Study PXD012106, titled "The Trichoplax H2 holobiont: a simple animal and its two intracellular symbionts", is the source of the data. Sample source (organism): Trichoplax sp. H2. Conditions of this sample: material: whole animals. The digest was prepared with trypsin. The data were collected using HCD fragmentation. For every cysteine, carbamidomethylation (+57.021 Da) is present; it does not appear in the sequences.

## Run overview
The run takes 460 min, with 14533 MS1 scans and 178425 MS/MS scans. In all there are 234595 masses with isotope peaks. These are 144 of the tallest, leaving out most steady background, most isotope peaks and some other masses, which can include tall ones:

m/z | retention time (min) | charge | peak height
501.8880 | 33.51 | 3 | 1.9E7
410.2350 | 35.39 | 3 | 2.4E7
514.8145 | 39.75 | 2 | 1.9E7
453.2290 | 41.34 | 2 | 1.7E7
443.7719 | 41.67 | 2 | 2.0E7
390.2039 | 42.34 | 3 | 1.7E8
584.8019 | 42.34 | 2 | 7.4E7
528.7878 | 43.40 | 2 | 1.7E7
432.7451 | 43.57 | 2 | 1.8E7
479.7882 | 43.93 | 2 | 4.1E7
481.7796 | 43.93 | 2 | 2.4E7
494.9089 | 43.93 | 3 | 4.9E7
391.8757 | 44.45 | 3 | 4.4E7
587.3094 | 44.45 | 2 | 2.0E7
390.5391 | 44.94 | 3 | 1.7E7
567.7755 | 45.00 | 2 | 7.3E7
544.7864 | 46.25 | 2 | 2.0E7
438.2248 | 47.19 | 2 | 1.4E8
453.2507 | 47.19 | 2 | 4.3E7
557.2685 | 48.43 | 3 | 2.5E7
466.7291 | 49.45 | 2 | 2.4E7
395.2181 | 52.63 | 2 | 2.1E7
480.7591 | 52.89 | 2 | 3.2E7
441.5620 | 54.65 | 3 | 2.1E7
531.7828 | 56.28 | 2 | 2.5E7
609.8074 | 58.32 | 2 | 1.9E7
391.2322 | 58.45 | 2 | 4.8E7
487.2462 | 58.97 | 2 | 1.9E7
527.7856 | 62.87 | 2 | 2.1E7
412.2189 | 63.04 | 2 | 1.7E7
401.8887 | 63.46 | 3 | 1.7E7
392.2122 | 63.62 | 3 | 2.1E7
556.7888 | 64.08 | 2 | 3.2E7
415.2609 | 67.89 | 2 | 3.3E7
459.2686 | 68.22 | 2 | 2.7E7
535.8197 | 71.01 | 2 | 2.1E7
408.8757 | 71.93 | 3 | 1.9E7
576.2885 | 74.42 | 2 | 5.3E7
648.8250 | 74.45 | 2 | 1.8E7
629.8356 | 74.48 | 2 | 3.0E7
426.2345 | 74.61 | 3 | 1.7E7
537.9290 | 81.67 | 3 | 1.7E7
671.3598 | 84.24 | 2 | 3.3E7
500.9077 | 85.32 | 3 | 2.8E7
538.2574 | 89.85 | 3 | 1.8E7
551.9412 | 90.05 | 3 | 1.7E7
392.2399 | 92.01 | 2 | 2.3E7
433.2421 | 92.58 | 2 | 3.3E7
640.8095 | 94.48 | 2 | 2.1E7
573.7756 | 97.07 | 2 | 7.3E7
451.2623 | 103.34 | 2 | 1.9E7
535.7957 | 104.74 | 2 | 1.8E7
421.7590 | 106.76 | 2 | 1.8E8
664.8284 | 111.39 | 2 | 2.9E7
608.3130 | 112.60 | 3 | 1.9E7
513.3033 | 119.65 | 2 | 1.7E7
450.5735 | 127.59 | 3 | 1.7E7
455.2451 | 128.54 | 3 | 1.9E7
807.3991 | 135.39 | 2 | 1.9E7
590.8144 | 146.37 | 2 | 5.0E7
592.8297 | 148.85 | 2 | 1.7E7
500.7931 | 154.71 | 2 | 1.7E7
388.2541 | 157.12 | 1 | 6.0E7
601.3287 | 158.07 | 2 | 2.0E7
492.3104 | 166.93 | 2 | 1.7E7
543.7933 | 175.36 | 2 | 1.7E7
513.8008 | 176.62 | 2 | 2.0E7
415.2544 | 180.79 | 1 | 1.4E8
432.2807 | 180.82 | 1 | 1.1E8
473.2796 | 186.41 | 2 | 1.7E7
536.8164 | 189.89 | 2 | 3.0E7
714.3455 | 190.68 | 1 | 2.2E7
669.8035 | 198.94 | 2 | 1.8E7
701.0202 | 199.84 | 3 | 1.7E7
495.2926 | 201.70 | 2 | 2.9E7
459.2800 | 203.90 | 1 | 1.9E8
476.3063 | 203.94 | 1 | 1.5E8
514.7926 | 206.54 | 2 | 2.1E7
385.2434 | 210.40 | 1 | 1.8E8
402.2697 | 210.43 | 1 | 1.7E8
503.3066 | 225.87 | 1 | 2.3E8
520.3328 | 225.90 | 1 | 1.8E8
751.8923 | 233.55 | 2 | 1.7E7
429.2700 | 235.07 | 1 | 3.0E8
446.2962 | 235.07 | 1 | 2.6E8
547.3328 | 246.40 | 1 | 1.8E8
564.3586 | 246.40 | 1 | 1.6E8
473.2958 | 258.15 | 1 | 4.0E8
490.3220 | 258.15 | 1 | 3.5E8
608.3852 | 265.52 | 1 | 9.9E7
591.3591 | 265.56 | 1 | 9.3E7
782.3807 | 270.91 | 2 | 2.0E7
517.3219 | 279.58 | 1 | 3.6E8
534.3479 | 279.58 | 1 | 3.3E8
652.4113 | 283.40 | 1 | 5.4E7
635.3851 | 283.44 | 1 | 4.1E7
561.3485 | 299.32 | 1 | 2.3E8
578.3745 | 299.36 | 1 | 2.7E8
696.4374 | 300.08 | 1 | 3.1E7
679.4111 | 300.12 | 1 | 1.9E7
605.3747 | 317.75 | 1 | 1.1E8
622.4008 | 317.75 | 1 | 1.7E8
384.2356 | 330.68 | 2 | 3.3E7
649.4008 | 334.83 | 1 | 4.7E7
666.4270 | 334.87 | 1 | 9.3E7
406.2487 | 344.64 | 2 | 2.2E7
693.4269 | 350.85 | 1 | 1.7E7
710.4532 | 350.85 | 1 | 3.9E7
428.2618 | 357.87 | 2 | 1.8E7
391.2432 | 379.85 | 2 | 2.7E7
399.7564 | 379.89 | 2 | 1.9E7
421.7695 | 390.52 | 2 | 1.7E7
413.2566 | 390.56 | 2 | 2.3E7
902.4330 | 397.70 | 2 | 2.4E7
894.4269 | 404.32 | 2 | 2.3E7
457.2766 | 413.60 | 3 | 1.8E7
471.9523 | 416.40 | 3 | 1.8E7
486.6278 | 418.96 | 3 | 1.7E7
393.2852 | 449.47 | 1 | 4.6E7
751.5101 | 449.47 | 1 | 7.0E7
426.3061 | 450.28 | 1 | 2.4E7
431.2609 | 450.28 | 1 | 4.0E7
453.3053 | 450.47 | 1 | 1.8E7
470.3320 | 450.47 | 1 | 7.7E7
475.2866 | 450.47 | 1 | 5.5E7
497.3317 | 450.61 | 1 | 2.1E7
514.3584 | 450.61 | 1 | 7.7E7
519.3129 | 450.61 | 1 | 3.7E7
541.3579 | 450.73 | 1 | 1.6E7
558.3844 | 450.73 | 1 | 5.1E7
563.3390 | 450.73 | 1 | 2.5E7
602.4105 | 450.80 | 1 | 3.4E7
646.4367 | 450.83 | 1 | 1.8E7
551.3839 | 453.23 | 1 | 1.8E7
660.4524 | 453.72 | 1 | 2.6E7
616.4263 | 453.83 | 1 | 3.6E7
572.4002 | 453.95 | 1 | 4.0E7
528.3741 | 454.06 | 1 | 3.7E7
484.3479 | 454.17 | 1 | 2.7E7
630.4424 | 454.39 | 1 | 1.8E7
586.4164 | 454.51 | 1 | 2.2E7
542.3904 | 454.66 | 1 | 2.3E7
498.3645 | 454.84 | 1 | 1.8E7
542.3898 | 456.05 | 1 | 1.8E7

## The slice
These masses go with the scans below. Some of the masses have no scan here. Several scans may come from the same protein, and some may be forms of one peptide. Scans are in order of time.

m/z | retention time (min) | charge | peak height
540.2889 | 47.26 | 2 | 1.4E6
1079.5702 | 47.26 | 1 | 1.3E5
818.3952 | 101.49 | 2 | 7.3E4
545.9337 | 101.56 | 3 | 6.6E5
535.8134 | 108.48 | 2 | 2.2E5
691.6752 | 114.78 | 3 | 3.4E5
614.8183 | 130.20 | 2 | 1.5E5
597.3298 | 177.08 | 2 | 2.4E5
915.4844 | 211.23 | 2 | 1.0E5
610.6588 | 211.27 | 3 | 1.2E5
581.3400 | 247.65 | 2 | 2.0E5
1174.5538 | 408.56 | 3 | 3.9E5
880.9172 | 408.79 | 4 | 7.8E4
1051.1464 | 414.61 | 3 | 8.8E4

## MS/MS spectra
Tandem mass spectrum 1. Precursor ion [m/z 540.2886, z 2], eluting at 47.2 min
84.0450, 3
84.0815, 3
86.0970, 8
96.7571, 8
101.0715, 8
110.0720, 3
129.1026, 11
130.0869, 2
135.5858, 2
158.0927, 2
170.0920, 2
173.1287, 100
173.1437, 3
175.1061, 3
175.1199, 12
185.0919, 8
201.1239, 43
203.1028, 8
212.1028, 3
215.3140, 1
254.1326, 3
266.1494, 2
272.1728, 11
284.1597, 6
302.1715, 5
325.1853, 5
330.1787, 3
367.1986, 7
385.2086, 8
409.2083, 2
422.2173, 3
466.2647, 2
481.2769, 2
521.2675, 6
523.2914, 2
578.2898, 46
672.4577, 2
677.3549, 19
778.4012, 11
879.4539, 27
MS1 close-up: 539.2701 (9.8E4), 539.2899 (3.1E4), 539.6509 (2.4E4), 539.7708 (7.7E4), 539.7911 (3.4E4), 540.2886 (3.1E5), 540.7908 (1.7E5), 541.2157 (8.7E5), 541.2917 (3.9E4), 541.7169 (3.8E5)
Ion assignments: 173.1287 a2, 578.2898 y6, 201.1239 b2, 879.4539 y9, 677.3549 y7, 175.1199 y1, 778.4012 y8, 185.0919 int TT-H2O, 203.1028 int TT, 385.2086 b4-H2O, 521.2675 y5, 284.1597 b3-H2O, 302.1715 b3, 330.1787 y7-H2O 2+, 175.1061 int TT-CO, 158.0927 y1-NH3
Matches:
- TVTTVGTSSAR, probability 99%
Protein: FERM domain-containing protein (TRIADDRAFT_19795, B3RHY4, Trichoplax adhaerens)

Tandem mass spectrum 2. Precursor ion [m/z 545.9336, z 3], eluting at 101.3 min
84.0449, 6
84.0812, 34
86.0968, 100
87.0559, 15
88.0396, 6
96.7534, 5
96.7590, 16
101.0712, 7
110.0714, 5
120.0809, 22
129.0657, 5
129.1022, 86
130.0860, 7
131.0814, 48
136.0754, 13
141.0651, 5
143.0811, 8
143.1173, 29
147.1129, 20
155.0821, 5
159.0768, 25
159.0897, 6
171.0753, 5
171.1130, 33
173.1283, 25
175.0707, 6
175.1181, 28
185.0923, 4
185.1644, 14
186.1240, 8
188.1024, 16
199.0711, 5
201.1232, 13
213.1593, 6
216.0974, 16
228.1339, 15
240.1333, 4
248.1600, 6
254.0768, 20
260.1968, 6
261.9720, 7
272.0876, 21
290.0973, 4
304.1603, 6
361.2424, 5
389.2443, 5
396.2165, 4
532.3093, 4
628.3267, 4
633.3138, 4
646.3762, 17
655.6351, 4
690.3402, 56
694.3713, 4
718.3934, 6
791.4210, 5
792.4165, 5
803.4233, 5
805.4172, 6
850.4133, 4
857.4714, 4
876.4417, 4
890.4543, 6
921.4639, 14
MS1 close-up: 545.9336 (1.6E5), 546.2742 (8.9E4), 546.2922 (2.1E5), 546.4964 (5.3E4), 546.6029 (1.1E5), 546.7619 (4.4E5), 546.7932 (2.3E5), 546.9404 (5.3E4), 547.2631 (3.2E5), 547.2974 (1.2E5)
Ion assignments: 86.0968 L/I immonium, 129.1022 y1-H2O, 131.0814 a2, 84.0812 K-NH3 immonium, 159.0768 b2, 120.0809 F immonium, 147.1129 y1, 216.0974 int ASG, 130.0860 y1-NH3, 260.1968 y2, 84.0449 E-H2O immonium, 88.0396 D immonium, 389.2443 y3, 791.4210 y7, 141.0651 b2-H2O, 694.3713 y6, 396.2165 y7 2+
Matches:
- SASGKPDSDPSFAELK, probability 90%
Protein: FERM domain-containing protein (TRIADDRAFT_19795, B3RHY4, Trichoplax adhaerens)

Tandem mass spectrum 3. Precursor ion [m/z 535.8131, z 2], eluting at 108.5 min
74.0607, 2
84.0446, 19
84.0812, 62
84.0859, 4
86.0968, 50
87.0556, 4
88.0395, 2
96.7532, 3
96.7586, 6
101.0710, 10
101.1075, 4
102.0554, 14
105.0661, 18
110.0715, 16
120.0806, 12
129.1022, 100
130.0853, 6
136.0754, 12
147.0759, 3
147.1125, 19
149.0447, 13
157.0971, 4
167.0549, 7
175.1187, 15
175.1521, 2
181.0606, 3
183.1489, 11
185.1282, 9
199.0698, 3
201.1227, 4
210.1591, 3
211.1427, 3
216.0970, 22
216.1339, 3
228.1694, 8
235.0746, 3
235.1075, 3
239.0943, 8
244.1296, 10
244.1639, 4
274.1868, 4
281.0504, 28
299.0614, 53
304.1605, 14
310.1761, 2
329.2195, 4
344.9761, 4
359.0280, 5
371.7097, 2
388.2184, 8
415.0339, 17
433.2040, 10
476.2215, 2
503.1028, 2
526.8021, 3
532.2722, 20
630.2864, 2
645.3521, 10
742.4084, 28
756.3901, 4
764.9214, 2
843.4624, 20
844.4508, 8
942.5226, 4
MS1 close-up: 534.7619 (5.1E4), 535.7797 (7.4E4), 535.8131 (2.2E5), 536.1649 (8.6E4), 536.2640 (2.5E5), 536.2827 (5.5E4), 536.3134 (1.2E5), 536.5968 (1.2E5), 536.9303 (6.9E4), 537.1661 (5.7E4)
Ion assignments: 84.0812 K-NH3 immonium, 86.0968 L/I immonium, 742.4084 y6, 843.4624 y7, 84.0446 E-H2O immonium, 175.1187 y1, 102.0554 E immonium, 645.3521 y5, 228.1694 b2, 942.5226 y8, 101.1075 a1, 329.2195 b3, 211.1427 b2-NH3, 526.8021 precursor-H2O 2+, 210.1591 b2-H2O, 88.0395 D immonium, 371.7097 y6 2+, 74.0607 T immonium
Matches:
- KVTPEDLIR, probability 98%
Protein: FERM domain-containing protein (TRIADDRAFT_19795, B3RHY4, Trichoplax adhaerens)

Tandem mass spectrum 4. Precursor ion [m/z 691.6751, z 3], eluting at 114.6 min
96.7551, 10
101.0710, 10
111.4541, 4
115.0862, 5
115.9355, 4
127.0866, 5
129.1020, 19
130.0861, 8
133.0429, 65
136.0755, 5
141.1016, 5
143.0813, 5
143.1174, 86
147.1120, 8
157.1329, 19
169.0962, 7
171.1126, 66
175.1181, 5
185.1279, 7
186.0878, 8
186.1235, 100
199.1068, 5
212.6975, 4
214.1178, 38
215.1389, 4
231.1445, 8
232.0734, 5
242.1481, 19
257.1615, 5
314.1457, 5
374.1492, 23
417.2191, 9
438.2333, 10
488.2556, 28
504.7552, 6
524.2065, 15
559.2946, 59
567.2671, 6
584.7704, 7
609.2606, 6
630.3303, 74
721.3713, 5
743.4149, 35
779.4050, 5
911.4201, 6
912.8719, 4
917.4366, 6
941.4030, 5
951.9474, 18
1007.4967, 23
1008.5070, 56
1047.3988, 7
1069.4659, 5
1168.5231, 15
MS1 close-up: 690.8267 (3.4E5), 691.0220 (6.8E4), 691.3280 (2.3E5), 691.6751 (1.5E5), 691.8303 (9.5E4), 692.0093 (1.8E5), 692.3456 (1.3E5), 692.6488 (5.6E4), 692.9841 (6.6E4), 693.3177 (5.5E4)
Ion assignments: 186.1235 int GK, 143.1174 a2, 630.3303 y7, 171.1126 b2, 133.0429 C(cam) immonium, 559.2946 y6, 214.1178 int AAA, 743.4149 y8, 488.2556 y5, 157.1329 int LA-CO, 242.1481 b3, 951.9474 y19 2+, 101.0710 Q immonium, 417.2191 y4, 186.0878 int AN, 185.1279 int LA, 609.2606 b12 2+, 232.0734 int AC, 314.1457 int ANAG, 257.1615 int KQ, 175.1181 y1, 143.0813 int AA, 115.0862 int AA-CO
Matches:
- AVACGNSGKQEDILAAANAGR, probability 90%
Protein: FERM domain-containing protein (TRIADDRAFT_19795, B3RHY4, Trichoplax adhaerens)

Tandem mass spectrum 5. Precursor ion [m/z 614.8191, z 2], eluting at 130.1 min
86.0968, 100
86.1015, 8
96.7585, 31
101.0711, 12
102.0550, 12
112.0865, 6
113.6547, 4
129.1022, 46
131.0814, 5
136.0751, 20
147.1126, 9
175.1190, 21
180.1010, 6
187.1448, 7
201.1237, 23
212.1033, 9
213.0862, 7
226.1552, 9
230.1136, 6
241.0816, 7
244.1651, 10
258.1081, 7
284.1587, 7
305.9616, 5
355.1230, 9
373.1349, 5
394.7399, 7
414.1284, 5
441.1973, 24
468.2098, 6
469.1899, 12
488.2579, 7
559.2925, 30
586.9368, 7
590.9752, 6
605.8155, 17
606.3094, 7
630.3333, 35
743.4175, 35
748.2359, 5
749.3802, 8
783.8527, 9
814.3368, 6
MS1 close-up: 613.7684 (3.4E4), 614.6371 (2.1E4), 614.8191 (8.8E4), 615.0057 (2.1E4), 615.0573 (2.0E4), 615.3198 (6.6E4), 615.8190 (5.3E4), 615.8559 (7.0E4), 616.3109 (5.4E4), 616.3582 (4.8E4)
Relative to scan 4, this peptide measures about 844.38 Da lighter. Recurring here: that scan's y1, y5, y6, y7 and y8.
Ion assignments: 86.0968 L/I immonium, 630.3333 y7, 743.4175 y8, 559.2925 y6, 175.1190 y1, 605.8155 precursor-H2O 2+, 101.0711 a1, 469.1899 b4-NH3, 102.0550 E immonium, 355.1230 b3-H2O, 488.2579 y5, 258.1081 b2, 606.3094 precursor-NH3 2+, 241.0816 b2-NH3, 230.1136 a2, 112.0865 R-NH3 immonium, 468.2098 b4-H2O, 373.1349 b3
Matches:
- QEDILAAANAGR, probability 99%
Protein: FERM domain-containing protein (TRIADDRAFT_19795, B3RHY4, Trichoplax adhaerens)

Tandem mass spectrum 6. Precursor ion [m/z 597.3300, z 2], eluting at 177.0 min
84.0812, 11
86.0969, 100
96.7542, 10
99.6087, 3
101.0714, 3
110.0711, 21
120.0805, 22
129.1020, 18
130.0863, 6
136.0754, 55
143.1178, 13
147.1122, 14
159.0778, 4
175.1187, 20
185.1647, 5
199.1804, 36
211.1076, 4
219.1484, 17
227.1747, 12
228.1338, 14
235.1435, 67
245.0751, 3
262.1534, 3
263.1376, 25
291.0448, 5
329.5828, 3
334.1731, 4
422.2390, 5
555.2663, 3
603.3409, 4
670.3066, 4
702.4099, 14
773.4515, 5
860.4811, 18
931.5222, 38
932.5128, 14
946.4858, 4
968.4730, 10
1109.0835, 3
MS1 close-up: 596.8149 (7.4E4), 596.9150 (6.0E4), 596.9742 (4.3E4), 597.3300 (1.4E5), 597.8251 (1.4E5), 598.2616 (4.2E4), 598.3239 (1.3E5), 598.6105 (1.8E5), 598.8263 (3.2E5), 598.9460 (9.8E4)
Ion assignments: 86.0969 L/I immonium, 235.1435 a2, 136.0754 Y immonium, 931.5222 y9, 263.1376 b2, 175.1187 y1, 860.4811 y8, 702.4099 y6, 422.2390 y8-NH3 2+, 773.4515 y7, 334.1731 b3, 603.3409 y5
Matches:
- YVASAVSELVR, probability 99%
Protein: FERM domain-containing protein (TRIADDRAFT_19795, B3RHY4, Trichoplax adhaerens)

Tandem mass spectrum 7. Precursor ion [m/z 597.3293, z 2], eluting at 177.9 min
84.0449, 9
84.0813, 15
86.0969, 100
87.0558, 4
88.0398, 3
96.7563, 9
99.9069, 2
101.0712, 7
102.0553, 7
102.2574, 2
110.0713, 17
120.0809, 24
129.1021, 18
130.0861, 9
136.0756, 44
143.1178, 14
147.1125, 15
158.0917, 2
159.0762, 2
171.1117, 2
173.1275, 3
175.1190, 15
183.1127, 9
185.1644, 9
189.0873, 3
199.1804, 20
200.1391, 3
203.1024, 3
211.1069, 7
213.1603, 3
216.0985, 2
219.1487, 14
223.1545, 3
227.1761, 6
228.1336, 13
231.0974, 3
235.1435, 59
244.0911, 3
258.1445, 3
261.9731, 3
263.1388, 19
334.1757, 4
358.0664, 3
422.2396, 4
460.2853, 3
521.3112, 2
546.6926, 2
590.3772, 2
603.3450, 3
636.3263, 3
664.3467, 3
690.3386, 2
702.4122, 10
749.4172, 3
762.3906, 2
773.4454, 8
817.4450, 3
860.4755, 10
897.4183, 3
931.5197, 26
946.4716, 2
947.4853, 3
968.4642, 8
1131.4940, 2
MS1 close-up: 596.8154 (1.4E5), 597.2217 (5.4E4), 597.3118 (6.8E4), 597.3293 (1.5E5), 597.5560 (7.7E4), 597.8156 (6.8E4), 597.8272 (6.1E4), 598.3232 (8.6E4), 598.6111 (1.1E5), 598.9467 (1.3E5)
The same precursor as scan 6. Recurring here: scan 6's b2, b3, y1, y5, y6, y7, y8 and y9.
Ion assignments: 86.0969 L/I immonium, 235.1435 a2, 136.0756 Y immonium, 931.5197 y9, 263.1388 b2, 175.1190 y1, 143.1178 int VA-CO, 702.4122 y6, 860.4755 y8, 185.1644 int LV-CO, 84.0449 E-H2O immonium, 773.4454 y7, 102.0553 E immonium, 334.1757 b3, 258.1445 int VAS, 213.1603 int LV, 603.3450 y5, 159.0762 int AS, 171.1117 int VA, 158.0917 y1-NH3
Matches:
- YVASAVSELVR, probability 99%
Protein: FERM domain-containing protein (TRIADDRAFT_19795, B3RHY4, Trichoplax adhaerens)

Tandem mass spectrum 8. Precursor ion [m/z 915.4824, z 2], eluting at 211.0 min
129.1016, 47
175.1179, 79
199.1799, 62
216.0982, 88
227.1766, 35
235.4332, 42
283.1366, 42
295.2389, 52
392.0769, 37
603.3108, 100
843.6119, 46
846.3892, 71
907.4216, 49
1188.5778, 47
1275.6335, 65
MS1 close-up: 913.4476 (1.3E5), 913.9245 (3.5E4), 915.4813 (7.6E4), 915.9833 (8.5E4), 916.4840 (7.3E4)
Ion assignments: 603.3108 y5, 216.0982 int QS, 175.1179 y1, 846.3892 y7, 1275.6335 y11, 199.1799 a2, 1188.5778 y10, 227.1766 b2
Matches:
- LLQSLSQTLENPTTER, probability 90%
Protein: FERM domain-containing protein (TRIADDRAFT_19795, B3RHY4, Trichoplax adhaerens)

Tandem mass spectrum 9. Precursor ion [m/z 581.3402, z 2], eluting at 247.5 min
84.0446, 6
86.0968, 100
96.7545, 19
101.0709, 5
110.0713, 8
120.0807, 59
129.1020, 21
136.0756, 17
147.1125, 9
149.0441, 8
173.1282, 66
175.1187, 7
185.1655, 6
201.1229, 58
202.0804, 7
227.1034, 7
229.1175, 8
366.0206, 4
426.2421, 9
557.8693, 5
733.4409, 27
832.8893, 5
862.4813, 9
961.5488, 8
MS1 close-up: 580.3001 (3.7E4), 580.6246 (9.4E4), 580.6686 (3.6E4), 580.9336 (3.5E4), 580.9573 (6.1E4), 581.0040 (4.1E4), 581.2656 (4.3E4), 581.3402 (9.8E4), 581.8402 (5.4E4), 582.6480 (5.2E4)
Ion assignments: 86.0968 L/I immonium, 173.1282 a2, 201.1229 b2, 733.4409 y7, 129.1020 y1-H2O, 147.1125 y1, 862.4813 y8, 961.5488 y9, 229.1175 int VE, 84.0446 E-H2O immonium
Matches:
- SLVESVSSLIK, probability 90%
Protein: FERM domain-containing protein (TRIADDRAFT_19795, B3RHY4, Trichoplax adhaerens)

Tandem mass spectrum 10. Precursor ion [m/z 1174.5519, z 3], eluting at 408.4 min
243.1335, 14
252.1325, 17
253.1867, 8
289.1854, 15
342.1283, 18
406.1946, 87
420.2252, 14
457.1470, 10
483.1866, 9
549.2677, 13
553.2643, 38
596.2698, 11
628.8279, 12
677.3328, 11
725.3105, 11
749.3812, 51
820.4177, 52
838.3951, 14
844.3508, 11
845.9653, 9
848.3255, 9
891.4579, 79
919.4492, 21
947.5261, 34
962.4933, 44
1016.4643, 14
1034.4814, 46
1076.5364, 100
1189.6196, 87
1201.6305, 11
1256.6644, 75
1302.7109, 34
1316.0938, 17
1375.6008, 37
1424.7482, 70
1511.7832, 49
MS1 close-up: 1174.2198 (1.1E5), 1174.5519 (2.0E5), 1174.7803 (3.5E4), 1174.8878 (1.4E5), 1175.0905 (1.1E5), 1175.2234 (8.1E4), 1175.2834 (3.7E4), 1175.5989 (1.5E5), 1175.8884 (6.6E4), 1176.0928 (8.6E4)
Ion assignments: 1076.5364 y11, 1189.6196 y12, 891.4579 y9, 820.4177 y8, 749.3812 y7, 1034.4814 b9, 962.4933 y10, 1375.6008 b12, 1302.7109 y13, 919.4492 b8, 342.1283 int DPE, 289.1854 y3, 1016.4643 b9-H2O, 420.2252 y4, 243.1335 b2, 549.2677 y5
Matches:
- ELKGNDYVDPEDPATMAENELLNAAASIEMAAK picked at isotope +1, probability 70%
- ELKGNDYVDPEDPATMAEN[+0.9840]ELLNAAASIEMAAK, probability 20%
A deamidated peptide is hard to tell from a heavier isotope of the unmodified one.
Protein: FERM domain-containing protein (TRIADDRAFT_19795, B3RHY4, Trichoplax adhaerens)

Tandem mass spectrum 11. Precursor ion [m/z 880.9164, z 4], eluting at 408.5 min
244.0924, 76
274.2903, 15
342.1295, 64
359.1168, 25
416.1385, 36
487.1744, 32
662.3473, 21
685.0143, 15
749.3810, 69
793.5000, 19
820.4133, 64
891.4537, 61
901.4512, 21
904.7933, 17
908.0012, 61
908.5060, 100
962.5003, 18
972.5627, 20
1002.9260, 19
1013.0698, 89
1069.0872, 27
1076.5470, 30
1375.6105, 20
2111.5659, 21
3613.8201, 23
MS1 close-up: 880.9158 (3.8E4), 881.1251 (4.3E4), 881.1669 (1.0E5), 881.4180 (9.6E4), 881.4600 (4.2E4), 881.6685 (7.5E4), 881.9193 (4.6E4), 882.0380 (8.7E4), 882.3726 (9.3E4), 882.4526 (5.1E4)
Ion assignments: 749.3810 y7, 342.1295 int DPE, 820.4133 y8, 891.4537 y9, 1076.5470 y11, 662.3473 y6, 901.4512 b8-H2O, 1375.6105 b12, 962.5003 y10
Matches:
- ELKGNDYVDPEDPATMAENELLNAAASIEMAAK, probability 60%
- anything else, probability 40%
Protein: FERM domain-containing protein (TRIADDRAFT_19795, B3RHY4, Trichoplax adhaerens), if the peptide is right

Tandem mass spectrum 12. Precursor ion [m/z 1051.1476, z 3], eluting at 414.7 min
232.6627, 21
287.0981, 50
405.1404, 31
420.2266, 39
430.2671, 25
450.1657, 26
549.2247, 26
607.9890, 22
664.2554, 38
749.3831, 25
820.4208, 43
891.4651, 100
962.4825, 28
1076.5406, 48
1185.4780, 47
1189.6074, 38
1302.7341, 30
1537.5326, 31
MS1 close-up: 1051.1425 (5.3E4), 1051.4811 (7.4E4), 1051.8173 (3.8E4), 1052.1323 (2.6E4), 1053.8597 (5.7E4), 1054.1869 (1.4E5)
Ion assignments: 891.4651 y9, 287.0981 b3, 1076.5406 y11, 820.4208 y8, 420.2266 y4, 1189.6074 y12, 664.2554 b6, 1302.7341 y13, 962.4825 y10, 450.1657 b4, 549.2247 b5, 749.3831 y7
Matches:
- GNDYVDPEDPATMAENELLNAAASIEMAAK picked at isotope +1, probability 90%
Protein: FERM domain-containing protein (TRIADDRAFT_19795, B3RHY4, Trichoplax adhaerens)

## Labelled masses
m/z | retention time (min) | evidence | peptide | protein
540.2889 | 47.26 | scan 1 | TVTTVGTSSAR | FERM domain-containing protein (B3RHY4)
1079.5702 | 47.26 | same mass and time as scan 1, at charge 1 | TVTTVGTSSAR | FERM domain-containing protein (B3RHY4)
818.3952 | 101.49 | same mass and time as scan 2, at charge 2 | SASGKPDSDPSFAELK | FERM domain-containing protein (B3RHY4)
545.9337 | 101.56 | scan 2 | SASGKPDSDPSFAELK | FERM domain-containing protein (B3RHY4)
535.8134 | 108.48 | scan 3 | KVTPEDLIR | FERM domain-containing protein (B3RHY4)
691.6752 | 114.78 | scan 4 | AVACGNSGKQEDILAAANAGR | FERM domain-containing protein (B3RHY4)
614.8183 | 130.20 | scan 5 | QEDILAAANAGR | FERM domain-containing protein (B3RHY4)
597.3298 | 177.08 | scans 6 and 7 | YVASAVSELVR | FERM domain-containing protein (B3RHY4)
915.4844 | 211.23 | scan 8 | LLQSLSQTLENPTTER | FERM domain-containing protein (B3RHY4)
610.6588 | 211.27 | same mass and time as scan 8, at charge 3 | LLQSLSQTLENPTTER | FERM domain-containing protein (B3RHY4)
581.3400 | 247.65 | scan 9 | SLVESVSSLIK | FERM domain-containing protein (B3RHY4)
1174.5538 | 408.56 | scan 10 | ELKGNDYVDPEDPATMAENELLNAAASIEMAAK picked at isotope +1 (uncertain) | FERM domain-containing protein (B3RHY4)
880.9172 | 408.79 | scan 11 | ELKGNDYVDPEDPATMAENELLNAAASIEMAAK (uncertain) | FERM domain-containing protein (B3RHY4), if the peptide is right
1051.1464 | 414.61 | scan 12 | GNDYVDPEDPATMAENELLNAAASIEMAAK picked at isotope +1 | FERM domain-containing protein (B3RHY4)

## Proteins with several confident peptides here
- Scans 1, 2, 3, 4, 5, 6, 7, 8, 9, 10 and 12: 10 peptides of FERM domain-containing protein (TRIADDRAFT_19795, B3RHY4, Trichoplax adhaerens). These scans cover residues 1993-2008, 2013-2034, 2063-2071, 2083-2103, 2142-2157, 2167-2177 and 2181-2213 of its 2468 residues. Scan 11 may belong here too.